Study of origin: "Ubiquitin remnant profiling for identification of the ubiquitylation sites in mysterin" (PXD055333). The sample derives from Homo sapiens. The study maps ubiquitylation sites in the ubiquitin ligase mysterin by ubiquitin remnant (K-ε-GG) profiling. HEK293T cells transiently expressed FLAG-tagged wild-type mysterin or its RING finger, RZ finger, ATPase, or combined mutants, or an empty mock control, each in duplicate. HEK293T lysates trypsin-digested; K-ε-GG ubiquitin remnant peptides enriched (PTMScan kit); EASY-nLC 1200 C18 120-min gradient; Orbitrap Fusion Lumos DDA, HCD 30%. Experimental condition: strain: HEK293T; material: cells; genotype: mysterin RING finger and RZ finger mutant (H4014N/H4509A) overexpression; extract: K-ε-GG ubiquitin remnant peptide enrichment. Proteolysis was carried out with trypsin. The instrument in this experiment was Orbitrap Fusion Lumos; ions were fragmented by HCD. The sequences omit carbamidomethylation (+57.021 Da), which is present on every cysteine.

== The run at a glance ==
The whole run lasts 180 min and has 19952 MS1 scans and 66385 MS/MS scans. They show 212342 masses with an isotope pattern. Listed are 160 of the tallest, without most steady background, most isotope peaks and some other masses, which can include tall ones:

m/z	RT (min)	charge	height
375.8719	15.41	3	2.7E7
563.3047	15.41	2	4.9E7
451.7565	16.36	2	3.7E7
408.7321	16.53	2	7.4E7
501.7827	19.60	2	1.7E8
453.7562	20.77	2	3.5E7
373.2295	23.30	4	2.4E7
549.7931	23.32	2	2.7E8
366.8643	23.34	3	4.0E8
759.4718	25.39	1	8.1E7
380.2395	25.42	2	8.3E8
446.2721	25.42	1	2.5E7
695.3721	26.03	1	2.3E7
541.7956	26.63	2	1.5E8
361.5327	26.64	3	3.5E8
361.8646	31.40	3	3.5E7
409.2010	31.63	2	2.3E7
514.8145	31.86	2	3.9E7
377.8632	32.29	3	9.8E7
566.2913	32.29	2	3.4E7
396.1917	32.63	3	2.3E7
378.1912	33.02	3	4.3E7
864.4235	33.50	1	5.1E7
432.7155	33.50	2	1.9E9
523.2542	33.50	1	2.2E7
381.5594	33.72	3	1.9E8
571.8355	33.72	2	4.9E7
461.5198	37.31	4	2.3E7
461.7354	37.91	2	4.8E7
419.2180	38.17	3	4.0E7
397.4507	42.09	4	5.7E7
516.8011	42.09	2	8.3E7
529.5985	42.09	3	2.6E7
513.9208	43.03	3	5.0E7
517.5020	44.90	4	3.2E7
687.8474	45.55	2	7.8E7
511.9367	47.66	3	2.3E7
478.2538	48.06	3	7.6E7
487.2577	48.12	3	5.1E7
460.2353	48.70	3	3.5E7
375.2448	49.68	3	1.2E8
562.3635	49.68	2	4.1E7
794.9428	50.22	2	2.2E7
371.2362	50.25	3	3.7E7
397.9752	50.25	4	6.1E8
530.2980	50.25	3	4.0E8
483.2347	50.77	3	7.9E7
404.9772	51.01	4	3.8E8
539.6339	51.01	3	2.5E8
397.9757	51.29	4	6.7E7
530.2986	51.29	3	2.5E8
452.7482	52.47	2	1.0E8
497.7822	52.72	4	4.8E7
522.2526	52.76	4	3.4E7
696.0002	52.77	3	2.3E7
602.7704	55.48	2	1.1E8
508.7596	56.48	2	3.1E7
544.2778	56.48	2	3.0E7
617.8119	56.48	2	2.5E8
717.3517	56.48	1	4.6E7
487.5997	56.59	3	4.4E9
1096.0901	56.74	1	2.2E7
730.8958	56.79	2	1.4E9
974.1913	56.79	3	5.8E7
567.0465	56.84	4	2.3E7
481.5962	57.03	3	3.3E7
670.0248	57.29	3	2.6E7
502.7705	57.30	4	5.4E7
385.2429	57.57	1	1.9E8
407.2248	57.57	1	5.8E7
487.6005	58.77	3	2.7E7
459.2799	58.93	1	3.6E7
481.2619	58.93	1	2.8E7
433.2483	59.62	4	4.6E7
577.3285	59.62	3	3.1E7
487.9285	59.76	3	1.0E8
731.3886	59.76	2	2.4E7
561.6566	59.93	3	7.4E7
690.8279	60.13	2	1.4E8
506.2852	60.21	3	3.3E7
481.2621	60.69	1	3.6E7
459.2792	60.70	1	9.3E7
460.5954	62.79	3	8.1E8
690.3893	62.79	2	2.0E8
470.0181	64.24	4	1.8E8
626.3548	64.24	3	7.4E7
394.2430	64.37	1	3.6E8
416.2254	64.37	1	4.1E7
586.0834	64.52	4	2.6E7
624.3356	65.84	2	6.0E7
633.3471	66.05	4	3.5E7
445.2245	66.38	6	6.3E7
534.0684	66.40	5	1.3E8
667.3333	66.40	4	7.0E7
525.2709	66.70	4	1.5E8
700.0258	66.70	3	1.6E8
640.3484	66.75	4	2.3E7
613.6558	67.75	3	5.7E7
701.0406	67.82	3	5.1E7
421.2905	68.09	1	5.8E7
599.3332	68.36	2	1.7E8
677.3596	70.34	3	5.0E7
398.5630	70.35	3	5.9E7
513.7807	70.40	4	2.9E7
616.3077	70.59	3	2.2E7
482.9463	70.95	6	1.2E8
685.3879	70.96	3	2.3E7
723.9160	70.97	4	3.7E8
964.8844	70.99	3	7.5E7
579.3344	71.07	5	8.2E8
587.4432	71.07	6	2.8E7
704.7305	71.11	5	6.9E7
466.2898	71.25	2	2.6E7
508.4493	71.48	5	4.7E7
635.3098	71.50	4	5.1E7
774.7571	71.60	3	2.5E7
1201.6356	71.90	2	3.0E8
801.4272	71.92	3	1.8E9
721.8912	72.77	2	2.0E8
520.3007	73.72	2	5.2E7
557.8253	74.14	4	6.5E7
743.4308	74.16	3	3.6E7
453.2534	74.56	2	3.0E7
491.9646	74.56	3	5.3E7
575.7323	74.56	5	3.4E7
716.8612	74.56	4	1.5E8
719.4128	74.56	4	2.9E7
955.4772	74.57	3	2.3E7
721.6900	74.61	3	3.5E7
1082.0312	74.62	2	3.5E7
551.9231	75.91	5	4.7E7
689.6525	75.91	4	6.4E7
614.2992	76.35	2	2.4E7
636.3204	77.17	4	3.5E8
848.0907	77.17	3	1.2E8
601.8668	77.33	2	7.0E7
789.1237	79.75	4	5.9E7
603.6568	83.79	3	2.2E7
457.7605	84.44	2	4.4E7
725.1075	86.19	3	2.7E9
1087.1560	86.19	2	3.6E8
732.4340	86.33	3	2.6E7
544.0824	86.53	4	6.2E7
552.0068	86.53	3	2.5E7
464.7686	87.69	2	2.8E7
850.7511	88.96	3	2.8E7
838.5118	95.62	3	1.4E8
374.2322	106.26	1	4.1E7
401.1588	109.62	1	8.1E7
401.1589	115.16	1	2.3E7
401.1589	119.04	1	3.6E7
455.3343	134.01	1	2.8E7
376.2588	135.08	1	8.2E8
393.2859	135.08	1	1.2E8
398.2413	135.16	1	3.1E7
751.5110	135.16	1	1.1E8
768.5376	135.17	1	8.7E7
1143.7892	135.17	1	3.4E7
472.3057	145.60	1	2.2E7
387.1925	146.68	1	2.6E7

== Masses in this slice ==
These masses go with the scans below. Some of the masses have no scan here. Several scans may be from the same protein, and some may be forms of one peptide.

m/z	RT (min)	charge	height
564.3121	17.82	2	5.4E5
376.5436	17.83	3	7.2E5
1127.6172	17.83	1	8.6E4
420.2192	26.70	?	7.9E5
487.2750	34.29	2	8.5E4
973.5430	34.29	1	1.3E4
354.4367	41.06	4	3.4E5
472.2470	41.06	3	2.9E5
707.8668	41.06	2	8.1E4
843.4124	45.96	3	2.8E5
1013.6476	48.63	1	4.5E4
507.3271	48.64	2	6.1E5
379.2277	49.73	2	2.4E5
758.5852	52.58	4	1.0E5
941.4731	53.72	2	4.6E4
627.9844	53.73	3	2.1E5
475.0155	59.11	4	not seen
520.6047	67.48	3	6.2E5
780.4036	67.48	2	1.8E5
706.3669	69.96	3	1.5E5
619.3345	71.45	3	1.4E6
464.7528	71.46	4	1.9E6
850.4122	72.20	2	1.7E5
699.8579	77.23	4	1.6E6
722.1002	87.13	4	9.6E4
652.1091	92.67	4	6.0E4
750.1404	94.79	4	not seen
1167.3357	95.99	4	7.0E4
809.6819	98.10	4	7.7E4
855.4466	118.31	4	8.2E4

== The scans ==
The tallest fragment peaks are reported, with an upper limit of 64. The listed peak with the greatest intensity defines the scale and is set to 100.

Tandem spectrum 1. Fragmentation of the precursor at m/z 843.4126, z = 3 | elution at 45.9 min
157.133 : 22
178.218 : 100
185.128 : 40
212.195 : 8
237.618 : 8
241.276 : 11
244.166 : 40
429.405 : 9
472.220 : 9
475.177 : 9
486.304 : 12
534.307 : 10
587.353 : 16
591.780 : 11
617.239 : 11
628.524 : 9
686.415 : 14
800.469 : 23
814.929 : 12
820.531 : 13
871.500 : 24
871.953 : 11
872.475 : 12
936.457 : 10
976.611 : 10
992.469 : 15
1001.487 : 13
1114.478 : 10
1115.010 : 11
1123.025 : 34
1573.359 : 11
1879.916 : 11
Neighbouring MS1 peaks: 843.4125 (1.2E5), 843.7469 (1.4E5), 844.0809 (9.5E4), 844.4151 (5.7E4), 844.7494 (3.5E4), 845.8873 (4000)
Putative peptide: unassigned

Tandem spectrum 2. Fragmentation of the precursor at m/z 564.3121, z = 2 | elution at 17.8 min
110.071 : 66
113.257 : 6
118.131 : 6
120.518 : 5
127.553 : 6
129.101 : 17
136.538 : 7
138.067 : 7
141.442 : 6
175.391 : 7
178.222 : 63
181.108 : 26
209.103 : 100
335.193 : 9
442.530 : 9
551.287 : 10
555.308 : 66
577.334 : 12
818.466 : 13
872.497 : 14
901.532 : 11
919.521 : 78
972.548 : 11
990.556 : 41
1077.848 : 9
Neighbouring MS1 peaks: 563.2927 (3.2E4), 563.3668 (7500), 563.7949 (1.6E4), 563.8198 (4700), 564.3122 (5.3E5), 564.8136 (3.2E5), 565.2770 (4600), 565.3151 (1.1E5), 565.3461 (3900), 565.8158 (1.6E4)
Putative peptide: HATLQK(gg)STK [very high, 98%]
Protein: Transcription intermediary factor 1-beta (TRIM28, Q13263)
Peak labels:
- 335.193: y3 +STK
- 577.334: y4 +K(gg)
- 818.466: y6 +LQ
- 919.521: y7 +T
- 990.556: y8 +A
- 209.103: b2 +HA
- 551.287: b5 +TLQ
- 129.101: y1-H2O
- 972.548: y8-H2O
- 181.108: a2
- 555.308: precursor-H2O++
- 110.071: immonium H

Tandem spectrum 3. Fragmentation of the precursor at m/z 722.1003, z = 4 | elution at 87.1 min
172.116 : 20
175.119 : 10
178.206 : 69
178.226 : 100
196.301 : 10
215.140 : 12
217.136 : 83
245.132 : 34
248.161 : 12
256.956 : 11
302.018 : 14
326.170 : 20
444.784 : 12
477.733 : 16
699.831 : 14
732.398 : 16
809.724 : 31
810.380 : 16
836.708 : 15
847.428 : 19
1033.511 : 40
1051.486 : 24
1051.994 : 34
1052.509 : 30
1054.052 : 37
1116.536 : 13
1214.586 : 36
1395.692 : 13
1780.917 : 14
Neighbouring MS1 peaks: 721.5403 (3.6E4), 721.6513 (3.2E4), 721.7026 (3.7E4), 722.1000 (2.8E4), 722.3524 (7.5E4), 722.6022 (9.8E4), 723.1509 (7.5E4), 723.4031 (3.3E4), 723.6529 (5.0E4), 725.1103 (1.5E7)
Putative peptide: MIVDPVEPHGEMK(gg)FQWDLNAWTK [high, 90%]
Protein: Transcription intermediary factor 1-beta (TRIM28, Q13263)
Peak labels:
- 248.161: y2 +TK
- 732.398: y6
- 847.428: y7 +D
- 1033.511: y8 +W
- 809.724: y19+++
- 245.132: b2 +MI
- 217.136: a2
- 326.170: PVE internal

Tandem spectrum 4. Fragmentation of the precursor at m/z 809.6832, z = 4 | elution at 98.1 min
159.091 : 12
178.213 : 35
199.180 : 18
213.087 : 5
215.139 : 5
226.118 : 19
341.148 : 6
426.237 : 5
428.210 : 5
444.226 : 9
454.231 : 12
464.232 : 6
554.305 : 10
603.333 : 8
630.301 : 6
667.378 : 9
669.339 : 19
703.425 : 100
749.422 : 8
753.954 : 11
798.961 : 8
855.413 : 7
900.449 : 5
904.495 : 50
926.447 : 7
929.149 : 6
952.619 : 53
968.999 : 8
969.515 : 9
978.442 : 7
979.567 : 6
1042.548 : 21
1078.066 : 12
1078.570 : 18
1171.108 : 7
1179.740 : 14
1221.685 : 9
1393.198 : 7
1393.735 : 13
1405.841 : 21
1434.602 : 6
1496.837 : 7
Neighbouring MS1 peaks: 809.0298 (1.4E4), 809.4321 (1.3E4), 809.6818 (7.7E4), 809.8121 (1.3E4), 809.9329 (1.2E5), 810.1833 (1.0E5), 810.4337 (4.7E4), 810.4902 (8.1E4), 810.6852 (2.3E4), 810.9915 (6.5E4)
Putative peptide: LIPQPAFQWAFEPDVFQK(gg)QAILHLER [high, 90%]
Protein: Superkiller complex protein 2 (SKIC2, Q15477)
Peak labels:
- 554.305: y4
- 667.378: y5 +L
- 979.567: y8 +QAI
- 1221.685: y9 +K(gg)
- 1496.837: y11 +FQ
- 904.495: y14++ +PDV
- 603.333: y14+++
- 968.999: y15++ +E
- 1042.548: y16++ +F
- 1078.066: y17++ +A
- 1171.108: y18++ +W
- 749.422: b7-H2O
- 199.180: a2
- 444.226: QPAF internal
- 630.301: PAFQW internal
- 669.339: PQPAFQ internal
- 159.091: immonium W
- 1078.570: y17++ M+1

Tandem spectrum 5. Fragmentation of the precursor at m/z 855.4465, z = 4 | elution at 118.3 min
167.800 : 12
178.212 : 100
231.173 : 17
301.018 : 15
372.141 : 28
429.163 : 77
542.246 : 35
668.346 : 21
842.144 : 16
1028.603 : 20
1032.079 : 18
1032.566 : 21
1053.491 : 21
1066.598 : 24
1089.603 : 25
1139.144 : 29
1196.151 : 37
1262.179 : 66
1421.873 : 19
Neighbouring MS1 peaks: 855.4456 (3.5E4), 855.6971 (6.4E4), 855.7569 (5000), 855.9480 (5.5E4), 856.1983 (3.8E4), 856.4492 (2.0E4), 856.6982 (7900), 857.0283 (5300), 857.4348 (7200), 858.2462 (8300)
Putative peptide: (ac)-AEEGIAAGGVMDVNTALQEVLK(gg)TALIHDGLAR [low, 60%]
Protein: Small ribosomal subunit protein eS12 (RPS12, P25398), if the peptide is right
Peak labels:
- 668.346: y6
- 1066.598: y10
- 1032.079: y18++
- 1196.151: y21++ +DVN
- 372.141: b3 +(ac)-AEE
- 429.163: b4 +G
- 542.246: b5 +I

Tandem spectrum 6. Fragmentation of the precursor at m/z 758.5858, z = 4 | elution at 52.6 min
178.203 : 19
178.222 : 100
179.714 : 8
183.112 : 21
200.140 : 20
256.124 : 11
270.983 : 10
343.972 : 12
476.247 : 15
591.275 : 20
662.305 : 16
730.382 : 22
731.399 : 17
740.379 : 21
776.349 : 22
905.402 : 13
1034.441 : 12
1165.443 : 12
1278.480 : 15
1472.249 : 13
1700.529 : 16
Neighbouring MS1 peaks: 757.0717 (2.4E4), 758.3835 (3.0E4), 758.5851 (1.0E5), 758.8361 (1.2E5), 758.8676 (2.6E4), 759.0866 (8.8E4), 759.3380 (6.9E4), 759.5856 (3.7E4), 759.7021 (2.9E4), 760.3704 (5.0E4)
Putative peptide: QVDGDNSHVEM(ox)K(gg)LAVDEEENADNNTK [low, 60%]
Protein: Transferrin receptor protein 1 (TFRC, P02786), if the peptide is right
Peak labels:
- 476.247: y4
- 591.275: y5 +D
- 662.305: y6 +A
- 776.349: y7 +N
- 905.402: y8 +E
- 1034.441: y9 +E
- 200.140: a2

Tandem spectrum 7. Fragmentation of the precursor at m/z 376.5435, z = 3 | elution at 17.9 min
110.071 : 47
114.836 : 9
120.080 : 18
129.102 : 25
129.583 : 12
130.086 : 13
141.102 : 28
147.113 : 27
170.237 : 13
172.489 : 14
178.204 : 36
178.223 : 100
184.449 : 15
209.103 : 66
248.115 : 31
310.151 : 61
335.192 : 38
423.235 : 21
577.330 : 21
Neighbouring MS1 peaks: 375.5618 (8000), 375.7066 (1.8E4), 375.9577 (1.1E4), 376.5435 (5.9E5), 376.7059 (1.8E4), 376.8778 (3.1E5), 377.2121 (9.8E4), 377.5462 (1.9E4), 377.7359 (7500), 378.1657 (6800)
Same neutral mass as scan 2, at another charge and at about the same time. Recurring here: that scan's b2, y3 and y4.
Putative peptide: HATLQK(gg)STK [very high, 99%]
Protein: Transcription intermediary factor 1-beta (TRIM28, Q13263)
Peak labels:
- 147.113: y1 +K
- 335.192: y3 +ST
- 577.330: y4 +K(gg)
- 209.103: b2 +HA
- 310.151: b3 +T
- 423.235: b4 +L
- 129.102: y1-H2O
- 130.086: y1-NH3
- 110.071: immonium H

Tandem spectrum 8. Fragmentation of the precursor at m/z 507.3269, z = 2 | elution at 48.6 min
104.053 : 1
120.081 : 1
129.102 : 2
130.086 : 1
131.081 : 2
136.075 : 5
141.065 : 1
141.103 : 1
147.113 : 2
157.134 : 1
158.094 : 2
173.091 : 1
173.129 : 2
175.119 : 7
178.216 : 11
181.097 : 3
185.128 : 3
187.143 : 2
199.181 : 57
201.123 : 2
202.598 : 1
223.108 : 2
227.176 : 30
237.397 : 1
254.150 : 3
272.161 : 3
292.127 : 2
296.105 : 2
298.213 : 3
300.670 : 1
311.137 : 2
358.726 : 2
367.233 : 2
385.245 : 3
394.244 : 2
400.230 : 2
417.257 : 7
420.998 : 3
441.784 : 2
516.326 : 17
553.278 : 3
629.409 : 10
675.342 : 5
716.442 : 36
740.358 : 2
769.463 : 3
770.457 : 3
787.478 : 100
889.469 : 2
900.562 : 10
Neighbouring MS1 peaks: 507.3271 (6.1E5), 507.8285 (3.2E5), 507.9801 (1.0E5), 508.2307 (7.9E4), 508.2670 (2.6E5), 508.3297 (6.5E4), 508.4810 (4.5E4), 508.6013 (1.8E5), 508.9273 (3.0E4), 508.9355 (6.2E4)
Putative peptide: LLASLVK(gg)R [very high, 99%]
Protein: Transcription intermediary factor 1-beta (TRIM28, Q13263)
Peak labels:
- 175.119: y1 +R
- 417.257: y2 +K(gg)
- 516.326: y3 +V
- 629.409: y4 +L
- 716.442: y5 +S
- 358.726: y5++
- 787.478: y6 +A
- 394.244: y6++
- 900.562: y7 +L
- 227.176: b2 +LL
- 298.213: b3 +A
- 385.245: b4 +S
- 158.094: y1-NH3
- 400.230: y2-NH3
- 769.463: y6-H2O
- 770.457: y6-NH3
- 441.784: y7-H2O++
- 367.233: b4-H2O
- 199.181: a2
- 157.134: LA-CO internal
- 173.129: SL-CO internal
- 185.128: LA internal
- 201.123: SL internal
- 254.150: LAS-H2O internal
- 272.161: LAS internal

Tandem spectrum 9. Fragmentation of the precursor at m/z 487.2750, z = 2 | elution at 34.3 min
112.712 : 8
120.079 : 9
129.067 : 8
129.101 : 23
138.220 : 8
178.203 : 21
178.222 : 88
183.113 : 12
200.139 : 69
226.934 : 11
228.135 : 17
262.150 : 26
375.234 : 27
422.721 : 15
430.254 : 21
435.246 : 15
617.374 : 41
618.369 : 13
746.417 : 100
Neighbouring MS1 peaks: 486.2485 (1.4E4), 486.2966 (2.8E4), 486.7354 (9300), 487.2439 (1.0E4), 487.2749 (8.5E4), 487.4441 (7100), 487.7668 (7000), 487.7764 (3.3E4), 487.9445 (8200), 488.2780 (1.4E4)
Putative peptide: NLEK(gg)ISR [very high, 99%]
Protein: Centromere protein H (CENPH, Q9H3R5)
Peak labels:
- 262.150: y2 +SR
- 375.234: y3 +I
- 617.374: y4 +K(gg)
- 746.417: y5 +E
- 430.254: y6++ +L
- 228.135: b2 +NL
- 200.139: a2

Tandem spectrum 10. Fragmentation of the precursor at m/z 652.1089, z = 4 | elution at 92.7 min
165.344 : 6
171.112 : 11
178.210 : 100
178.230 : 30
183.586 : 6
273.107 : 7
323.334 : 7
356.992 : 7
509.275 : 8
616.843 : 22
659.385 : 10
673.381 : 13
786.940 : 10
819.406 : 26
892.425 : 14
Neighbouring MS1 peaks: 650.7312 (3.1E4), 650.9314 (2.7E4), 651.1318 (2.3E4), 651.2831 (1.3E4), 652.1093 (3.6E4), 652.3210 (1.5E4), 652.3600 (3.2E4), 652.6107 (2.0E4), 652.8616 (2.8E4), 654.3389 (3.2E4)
Putative peptide: IK(gg)QLGSHSPVALLNTLFYFNTK [low, 60%]
Protein: Zinc finger MYM-type protein 2 (ZMYM2, Q9UBW7), if the peptide is right
Peak labels:
- 509.275: y4
- 819.406: y6 +FY
- 616.843: b11++
- 673.381: b12++ +L
- 786.940: b14++ +LN

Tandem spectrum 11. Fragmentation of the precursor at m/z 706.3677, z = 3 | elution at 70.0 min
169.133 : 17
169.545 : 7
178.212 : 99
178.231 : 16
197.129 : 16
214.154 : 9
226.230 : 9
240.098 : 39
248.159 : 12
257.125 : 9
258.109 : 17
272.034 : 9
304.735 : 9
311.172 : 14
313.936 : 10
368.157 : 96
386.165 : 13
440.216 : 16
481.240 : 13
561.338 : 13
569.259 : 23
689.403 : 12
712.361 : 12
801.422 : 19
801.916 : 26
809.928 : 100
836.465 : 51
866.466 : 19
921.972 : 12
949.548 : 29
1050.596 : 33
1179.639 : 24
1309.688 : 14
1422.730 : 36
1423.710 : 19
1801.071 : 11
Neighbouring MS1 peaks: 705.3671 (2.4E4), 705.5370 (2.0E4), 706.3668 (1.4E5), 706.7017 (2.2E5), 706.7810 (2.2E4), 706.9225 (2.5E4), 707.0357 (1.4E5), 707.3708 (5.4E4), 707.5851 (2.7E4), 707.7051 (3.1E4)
Putative peptide: EQQLPVNEETLFQK(gg)ATK [very high, 99%]
Protein: Pogo transposable element with ZNF domain (POGZ, Q7Z3K3)
Peak labels:
- 248.159: y2 +TK
- 561.338: y4 +K(gg)A
- 689.403: y5 +Q
- 836.465: y6 +F
- 949.548: y7 +L
- 1050.596: y8 +T
- 1179.639: y9 +E
- 1422.730: y11 +NE
- 809.928: y13++ +PV
- 866.466: y14++ +L
- 258.109: b2 +EQ
- 386.165: b3 +Q
- 801.422: y13-NH3++
- 240.098: b2-H2O
- 368.157: b3-H2O
- 481.240: b4-H2O
- 169.133: PV-CO internal
- 197.129: PV internal
- 257.125: QQ internal
- 311.172: PVN internal
- 440.216: PVNE internal
- 569.259: PVNEE internal

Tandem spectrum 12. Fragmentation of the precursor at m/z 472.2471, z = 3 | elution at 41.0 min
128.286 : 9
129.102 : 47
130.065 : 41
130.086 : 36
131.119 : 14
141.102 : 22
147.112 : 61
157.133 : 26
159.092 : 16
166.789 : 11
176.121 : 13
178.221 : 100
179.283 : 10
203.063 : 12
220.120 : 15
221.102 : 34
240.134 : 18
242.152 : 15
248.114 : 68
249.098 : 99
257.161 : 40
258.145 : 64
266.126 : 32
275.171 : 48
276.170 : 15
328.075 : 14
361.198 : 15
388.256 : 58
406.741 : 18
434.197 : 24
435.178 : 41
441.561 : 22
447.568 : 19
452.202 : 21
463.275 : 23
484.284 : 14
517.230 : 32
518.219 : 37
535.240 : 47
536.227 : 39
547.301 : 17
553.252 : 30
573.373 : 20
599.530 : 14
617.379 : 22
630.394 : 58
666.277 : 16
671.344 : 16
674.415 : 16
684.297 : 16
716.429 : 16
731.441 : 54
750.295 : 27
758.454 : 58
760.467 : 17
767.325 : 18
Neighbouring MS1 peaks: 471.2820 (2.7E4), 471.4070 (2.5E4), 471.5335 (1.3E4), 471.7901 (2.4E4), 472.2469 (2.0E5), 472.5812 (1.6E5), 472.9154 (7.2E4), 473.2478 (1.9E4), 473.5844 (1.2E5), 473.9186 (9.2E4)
Putative peptide: QHWTMTK(gg)IQK [very high, 99%]
Protein: Transcription intermediary factor 1-beta (TRIM28, Q13263)
Peak labels:
- 147.112: y1 +K
- 275.171: y2 +Q
- 388.256: y3 +I
- 630.394: y4 +K(gg)
- 731.441: y5 +T
- 266.126: b2 +QH
- 452.202: b3 +W
- 553.252: b4 +T
- 684.297: b5 +M
- 129.102: y1-H2O
- 130.086: y1-NH3
- 257.161: y2-H2O
- 258.145: y2-NH3
- 248.114: b2-H2O
- 249.098: b2-NH3
- 434.197: b3-H2O
- 435.178: b3-NH3
- 535.240: b4-H2O
- 536.227: b4-NH3
- 666.277: b5-H2O
- 767.325: b6-H2O
- 242.152: IQ internal
- 159.092: immonium W

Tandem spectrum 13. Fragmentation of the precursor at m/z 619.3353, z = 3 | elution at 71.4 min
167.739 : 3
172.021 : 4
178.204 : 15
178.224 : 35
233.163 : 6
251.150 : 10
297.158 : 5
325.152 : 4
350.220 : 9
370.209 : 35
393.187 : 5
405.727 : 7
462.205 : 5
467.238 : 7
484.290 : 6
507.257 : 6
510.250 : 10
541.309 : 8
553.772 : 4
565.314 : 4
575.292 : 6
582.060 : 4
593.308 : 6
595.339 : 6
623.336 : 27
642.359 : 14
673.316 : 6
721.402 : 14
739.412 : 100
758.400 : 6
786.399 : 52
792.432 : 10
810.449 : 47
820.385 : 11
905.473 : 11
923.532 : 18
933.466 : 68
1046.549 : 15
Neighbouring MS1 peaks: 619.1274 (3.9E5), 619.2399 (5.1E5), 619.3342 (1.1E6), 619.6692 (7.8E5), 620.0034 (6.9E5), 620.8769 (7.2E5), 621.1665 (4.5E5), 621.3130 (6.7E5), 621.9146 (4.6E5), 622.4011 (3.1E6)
Putative peptide: IHVCLYFIAPTGHSLK [very high, 99%]
Protein: Septin-6 (SEPTIN6, Q14141)
Peak labels:
- 484.290: y4
- 541.309: y5 +G
- 642.359: y6 +T
- 739.412: y7 +P
- 370.209: y7++
- 810.449: y8 +A
- 405.727: y8++
- 923.532: y9 +I
- 251.150: b2 +IH
- 350.220: b3 +V
- 510.250: b4 +C
- 623.336: b5 +L
- 786.399: b6 +Y
- 933.466: b7 +F
- 467.238: b7++
- 1046.549: b8 +I
- 721.402: y7-H2O
- 792.432: y8-H2O
- 595.339: a5
- 758.400: a6
- 905.473: a7
- 393.187: PTGH internal
- 593.308: PTGHSL internal

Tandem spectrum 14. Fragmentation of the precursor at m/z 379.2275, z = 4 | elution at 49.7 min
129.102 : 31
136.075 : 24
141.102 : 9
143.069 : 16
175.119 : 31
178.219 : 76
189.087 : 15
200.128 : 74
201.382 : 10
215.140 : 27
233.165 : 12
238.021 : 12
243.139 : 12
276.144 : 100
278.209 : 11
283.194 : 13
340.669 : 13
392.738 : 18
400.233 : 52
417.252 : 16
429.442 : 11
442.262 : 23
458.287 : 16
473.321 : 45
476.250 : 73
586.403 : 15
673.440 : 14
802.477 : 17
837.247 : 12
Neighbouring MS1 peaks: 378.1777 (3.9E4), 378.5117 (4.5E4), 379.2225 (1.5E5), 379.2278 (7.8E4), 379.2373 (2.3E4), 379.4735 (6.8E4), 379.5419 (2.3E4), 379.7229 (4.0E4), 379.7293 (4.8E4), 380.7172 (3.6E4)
Putative peptide: not identified

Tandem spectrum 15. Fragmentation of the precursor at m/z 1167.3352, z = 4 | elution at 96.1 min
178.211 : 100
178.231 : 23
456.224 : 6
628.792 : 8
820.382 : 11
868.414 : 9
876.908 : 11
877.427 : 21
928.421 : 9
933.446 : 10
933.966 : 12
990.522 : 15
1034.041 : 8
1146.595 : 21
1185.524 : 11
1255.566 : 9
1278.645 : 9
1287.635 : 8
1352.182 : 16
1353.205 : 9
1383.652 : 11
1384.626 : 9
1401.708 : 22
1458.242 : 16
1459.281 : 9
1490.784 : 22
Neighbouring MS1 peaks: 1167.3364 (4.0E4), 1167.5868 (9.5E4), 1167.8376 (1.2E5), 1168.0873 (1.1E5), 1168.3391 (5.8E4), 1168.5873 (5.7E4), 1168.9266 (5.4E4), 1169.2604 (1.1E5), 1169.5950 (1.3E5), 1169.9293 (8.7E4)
Putative peptide: ANSHFIEEQQAQQQLIVEQQDEQLELVSGSIGVLK(gg)NMSQR [high, 90%]
Protein: Syntaxin-6 (STX6, O43752)
Peak labels:
- 877.427: y6
- 990.522: y7 +L
- 1146.595: y9 +GV
- 1490.784: y13
- 928.421: b8
- 1255.566: b11 +QQA
- 1383.652: b12 +Q
- 820.382: b14++ +QQ
- 876.908: b15++ +L
- 933.446: b16++ +I
- 1278.645: y22-NH3++
- 868.414: b15-NH3++
- 456.224: QQAQ internal

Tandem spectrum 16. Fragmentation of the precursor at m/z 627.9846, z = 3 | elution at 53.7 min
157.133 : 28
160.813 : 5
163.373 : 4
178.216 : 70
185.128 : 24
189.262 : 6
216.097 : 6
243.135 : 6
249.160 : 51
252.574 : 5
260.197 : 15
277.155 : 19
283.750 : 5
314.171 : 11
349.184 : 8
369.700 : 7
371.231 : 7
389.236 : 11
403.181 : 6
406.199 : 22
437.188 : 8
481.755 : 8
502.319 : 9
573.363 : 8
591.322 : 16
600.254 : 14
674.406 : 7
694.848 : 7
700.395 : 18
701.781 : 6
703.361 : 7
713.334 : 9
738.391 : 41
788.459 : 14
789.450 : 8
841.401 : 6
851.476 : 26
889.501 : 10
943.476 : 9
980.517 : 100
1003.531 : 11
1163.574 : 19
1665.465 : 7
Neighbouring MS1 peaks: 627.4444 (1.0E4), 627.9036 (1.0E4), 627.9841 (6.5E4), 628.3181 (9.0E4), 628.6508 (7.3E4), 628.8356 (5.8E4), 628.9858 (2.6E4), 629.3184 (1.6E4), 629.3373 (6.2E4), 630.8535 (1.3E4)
Putative peptide: LAEYK(gg)CNTNTAIELK [very high, 99%]
Protein: Histone acetyltransferase type B catalytic subunit (HAT1, O14929)
Peak labels:
- 260.197: y2 +LK
- 389.236: y3 +E
- 502.319: y4 +I
- 573.363: y5 +A
- 674.406: y6 +T
- 788.459: y7 +N
- 889.501: y8 +T
- 1003.531: y9 +N
- 1163.574: y10 +C
- 703.361: y11++ +K(gg)
- 185.128: b2 +LA
- 314.171: b3 +E
- 371.231: y3-H2O
- 694.848: y11-NH3++
- 157.133: a2

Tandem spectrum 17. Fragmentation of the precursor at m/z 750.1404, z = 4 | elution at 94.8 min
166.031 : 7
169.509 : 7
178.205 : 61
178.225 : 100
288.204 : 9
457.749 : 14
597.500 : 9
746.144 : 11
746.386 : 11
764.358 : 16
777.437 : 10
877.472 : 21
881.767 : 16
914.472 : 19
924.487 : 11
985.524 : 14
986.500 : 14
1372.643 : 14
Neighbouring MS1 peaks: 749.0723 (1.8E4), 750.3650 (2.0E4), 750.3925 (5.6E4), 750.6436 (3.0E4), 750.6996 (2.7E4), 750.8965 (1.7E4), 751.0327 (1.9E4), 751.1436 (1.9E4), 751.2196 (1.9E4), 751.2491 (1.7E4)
Putative peptide: LK(gg)EDLLSHTTAELNYGLAHFVNEIR [low, 60%]
Protein: Zinc finger MYM-type protein 2 (ZMYM2, Q9UBW7), if the peptide is right
Peak labels:
- 288.204: y2 +IR
- 777.437: y6
- 914.472: y7 +H
- 457.749: y7++
- 985.524: y8 +A

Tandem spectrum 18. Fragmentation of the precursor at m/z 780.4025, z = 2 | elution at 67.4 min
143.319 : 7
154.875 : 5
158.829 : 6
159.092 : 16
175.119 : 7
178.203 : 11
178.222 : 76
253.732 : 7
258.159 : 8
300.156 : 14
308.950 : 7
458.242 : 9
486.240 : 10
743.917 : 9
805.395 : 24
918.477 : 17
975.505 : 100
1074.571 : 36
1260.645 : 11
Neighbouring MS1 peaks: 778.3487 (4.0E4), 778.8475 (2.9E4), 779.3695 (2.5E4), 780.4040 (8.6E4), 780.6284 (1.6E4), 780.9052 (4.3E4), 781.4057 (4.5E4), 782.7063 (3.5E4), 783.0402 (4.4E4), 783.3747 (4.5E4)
Putative peptide: LGEWVGLCK(gg)IDR [very high, 99%]
Protein: Small ribosomal subunit protein eS12 (RPS12, P25398)
Peak labels:
- 175.119: y1 +R
- 805.395: y5
- 918.477: y6 +L
- 975.505: y7 +G
- 1074.571: y8 +V
- 1260.645: y9 +W
- 300.156: b3 +LGE
- 486.240: b4 +W
- 458.242: a4
- 159.092: immonium W

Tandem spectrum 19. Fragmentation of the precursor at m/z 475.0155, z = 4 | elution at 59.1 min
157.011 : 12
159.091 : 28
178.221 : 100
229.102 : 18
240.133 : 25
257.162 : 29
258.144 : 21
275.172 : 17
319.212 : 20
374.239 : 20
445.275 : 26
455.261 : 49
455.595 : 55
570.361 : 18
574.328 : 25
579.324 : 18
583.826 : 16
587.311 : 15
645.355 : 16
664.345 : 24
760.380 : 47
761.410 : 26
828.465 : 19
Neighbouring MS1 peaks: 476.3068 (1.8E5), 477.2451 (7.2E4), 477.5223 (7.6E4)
Putative peptide: AGLSKLPDLK(gg)DAEAVQK [very high, 98%]
Protein: Mitochondrial import receptor subunit TOM20 homolog (TOMM20, Q15388)
Peak labels:
- 275.172: y2 +QK
- 374.239: y3 +V
- 445.275: y4 +A
- 574.328: y5 +E
- 645.355: y6 +A
- 760.380: y7 +D
- 664.345: y11++
- 828.465: y14++ +SKL
- 570.361: b6
- 257.162: y2-H2O
- 258.144: y2-NH3

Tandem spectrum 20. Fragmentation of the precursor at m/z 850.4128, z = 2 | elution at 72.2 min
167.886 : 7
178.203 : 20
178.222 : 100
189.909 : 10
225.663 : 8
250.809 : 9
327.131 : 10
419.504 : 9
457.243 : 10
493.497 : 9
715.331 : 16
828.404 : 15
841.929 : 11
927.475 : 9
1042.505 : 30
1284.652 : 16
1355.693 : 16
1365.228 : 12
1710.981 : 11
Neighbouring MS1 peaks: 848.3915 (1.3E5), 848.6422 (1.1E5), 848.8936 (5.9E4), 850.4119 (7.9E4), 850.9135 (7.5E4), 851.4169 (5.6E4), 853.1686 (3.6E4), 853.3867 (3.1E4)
Putative peptide: ESQAK(gg)DVIEEYFK [very high, 99%]
Protein: Small ribosomal subunit protein eS12 (RPS12, P25398)
Peak labels:
- 457.243: y3 +YFK
- 715.331: y5 +EE
- 828.404: y6 +I
- 927.475: y7 +V
- 1042.505: y8 +D
- 1284.652: y9 +K(gg)
- 1355.693: y10 +A
- 327.131: b3-H2O

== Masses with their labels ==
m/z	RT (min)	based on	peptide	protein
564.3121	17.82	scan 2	HATLQK(gg)STK	TRIM28
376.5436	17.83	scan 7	HATLQK(gg)STK	TRIM28
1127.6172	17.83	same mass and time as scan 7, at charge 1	HATLQK(gg)STK	TRIM28
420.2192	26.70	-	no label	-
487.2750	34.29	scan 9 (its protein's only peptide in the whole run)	NLEK(gg)ISR	CENPH (rests on one peptide)
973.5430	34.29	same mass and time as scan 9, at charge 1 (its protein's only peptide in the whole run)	NLEK(gg)ISR	CENPH (rests on one peptide)
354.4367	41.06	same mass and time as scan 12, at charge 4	QHWTMTK(gg)IQK	TRIM28
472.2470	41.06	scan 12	QHWTMTK(gg)IQK	TRIM28
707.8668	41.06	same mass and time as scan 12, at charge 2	QHWTMTK(gg)IQK	TRIM28
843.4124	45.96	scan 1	no label	-
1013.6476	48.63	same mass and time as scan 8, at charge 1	LLASLVK(gg)R	TRIM28
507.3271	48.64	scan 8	LLASLVK(gg)R	TRIM28
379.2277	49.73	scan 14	no label	-
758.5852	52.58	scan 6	QVDGDNSHVEM(ox)K(gg)LAVDEEENADNNTK (uncertain)	TFRC, if the peptide is right
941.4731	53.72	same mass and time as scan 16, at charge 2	LAEYK(gg)CNTNTAIELK	HAT1
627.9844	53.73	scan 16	LAEYK(gg)CNTNTAIELK	HAT1
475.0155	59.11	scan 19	AGLSKLPDLK(gg)DAEAVQK	TOMM20
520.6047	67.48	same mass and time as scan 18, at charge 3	LGEWVGLCK(gg)IDR	RPS12
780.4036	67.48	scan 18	LGEWVGLCK(gg)IDR	RPS12
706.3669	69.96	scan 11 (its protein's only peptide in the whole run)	EQQLPVNEETLFQK(gg)ATK	POGZ (rests on one peptide)
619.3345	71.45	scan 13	IHVCLYFIAPTGHSLK	SEPTIN6
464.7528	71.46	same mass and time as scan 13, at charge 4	IHVCLYFIAPTGHSLK	SEPTIN6
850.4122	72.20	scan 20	ESQAK(gg)DVIEEYFK	RPS12
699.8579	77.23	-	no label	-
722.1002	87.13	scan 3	MIVDPVEPHGEMK(gg)FQWDLNAWTK	TRIM28
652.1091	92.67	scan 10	IK(gg)QLGSHSPVALLNTLFYFNTK (uncertain)	ZMYM2, if the peptide is right
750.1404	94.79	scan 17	LK(gg)EDLLSHTTAELNYGLAHFVNEIR (uncertain)	ZMYM2, if the peptide is right
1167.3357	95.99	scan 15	ANSHFIEEQQAQQQLIVEQQDEQLELVSGSIGVLK(gg)NMSQR	STX6
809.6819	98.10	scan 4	LIPQPAFQWAFEPDVFQK(gg)QAILHLER	SKIC2
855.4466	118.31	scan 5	(ac)-AEEGIAAGGVMDVNTALQEVLK(gg)TALIHDGLAR (uncertain)	RPS12, if the peptide is right

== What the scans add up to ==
- Scans 2, 3, 7, 8 and 12: 4 peptides of Transcription intermediary factor 1-beta (TRIM28, Q13263). These scans cover residues 255-262, 267-275, 331-340 and 378-400 of its 835 residues.
- Scans 18 and 20: 2 peptides of Small ribosomal subunit protein eS12 (RPS12, P25398). These scans cover residues 85-96 and 117-129 of its 132 residues. Scan 5 may belong here too.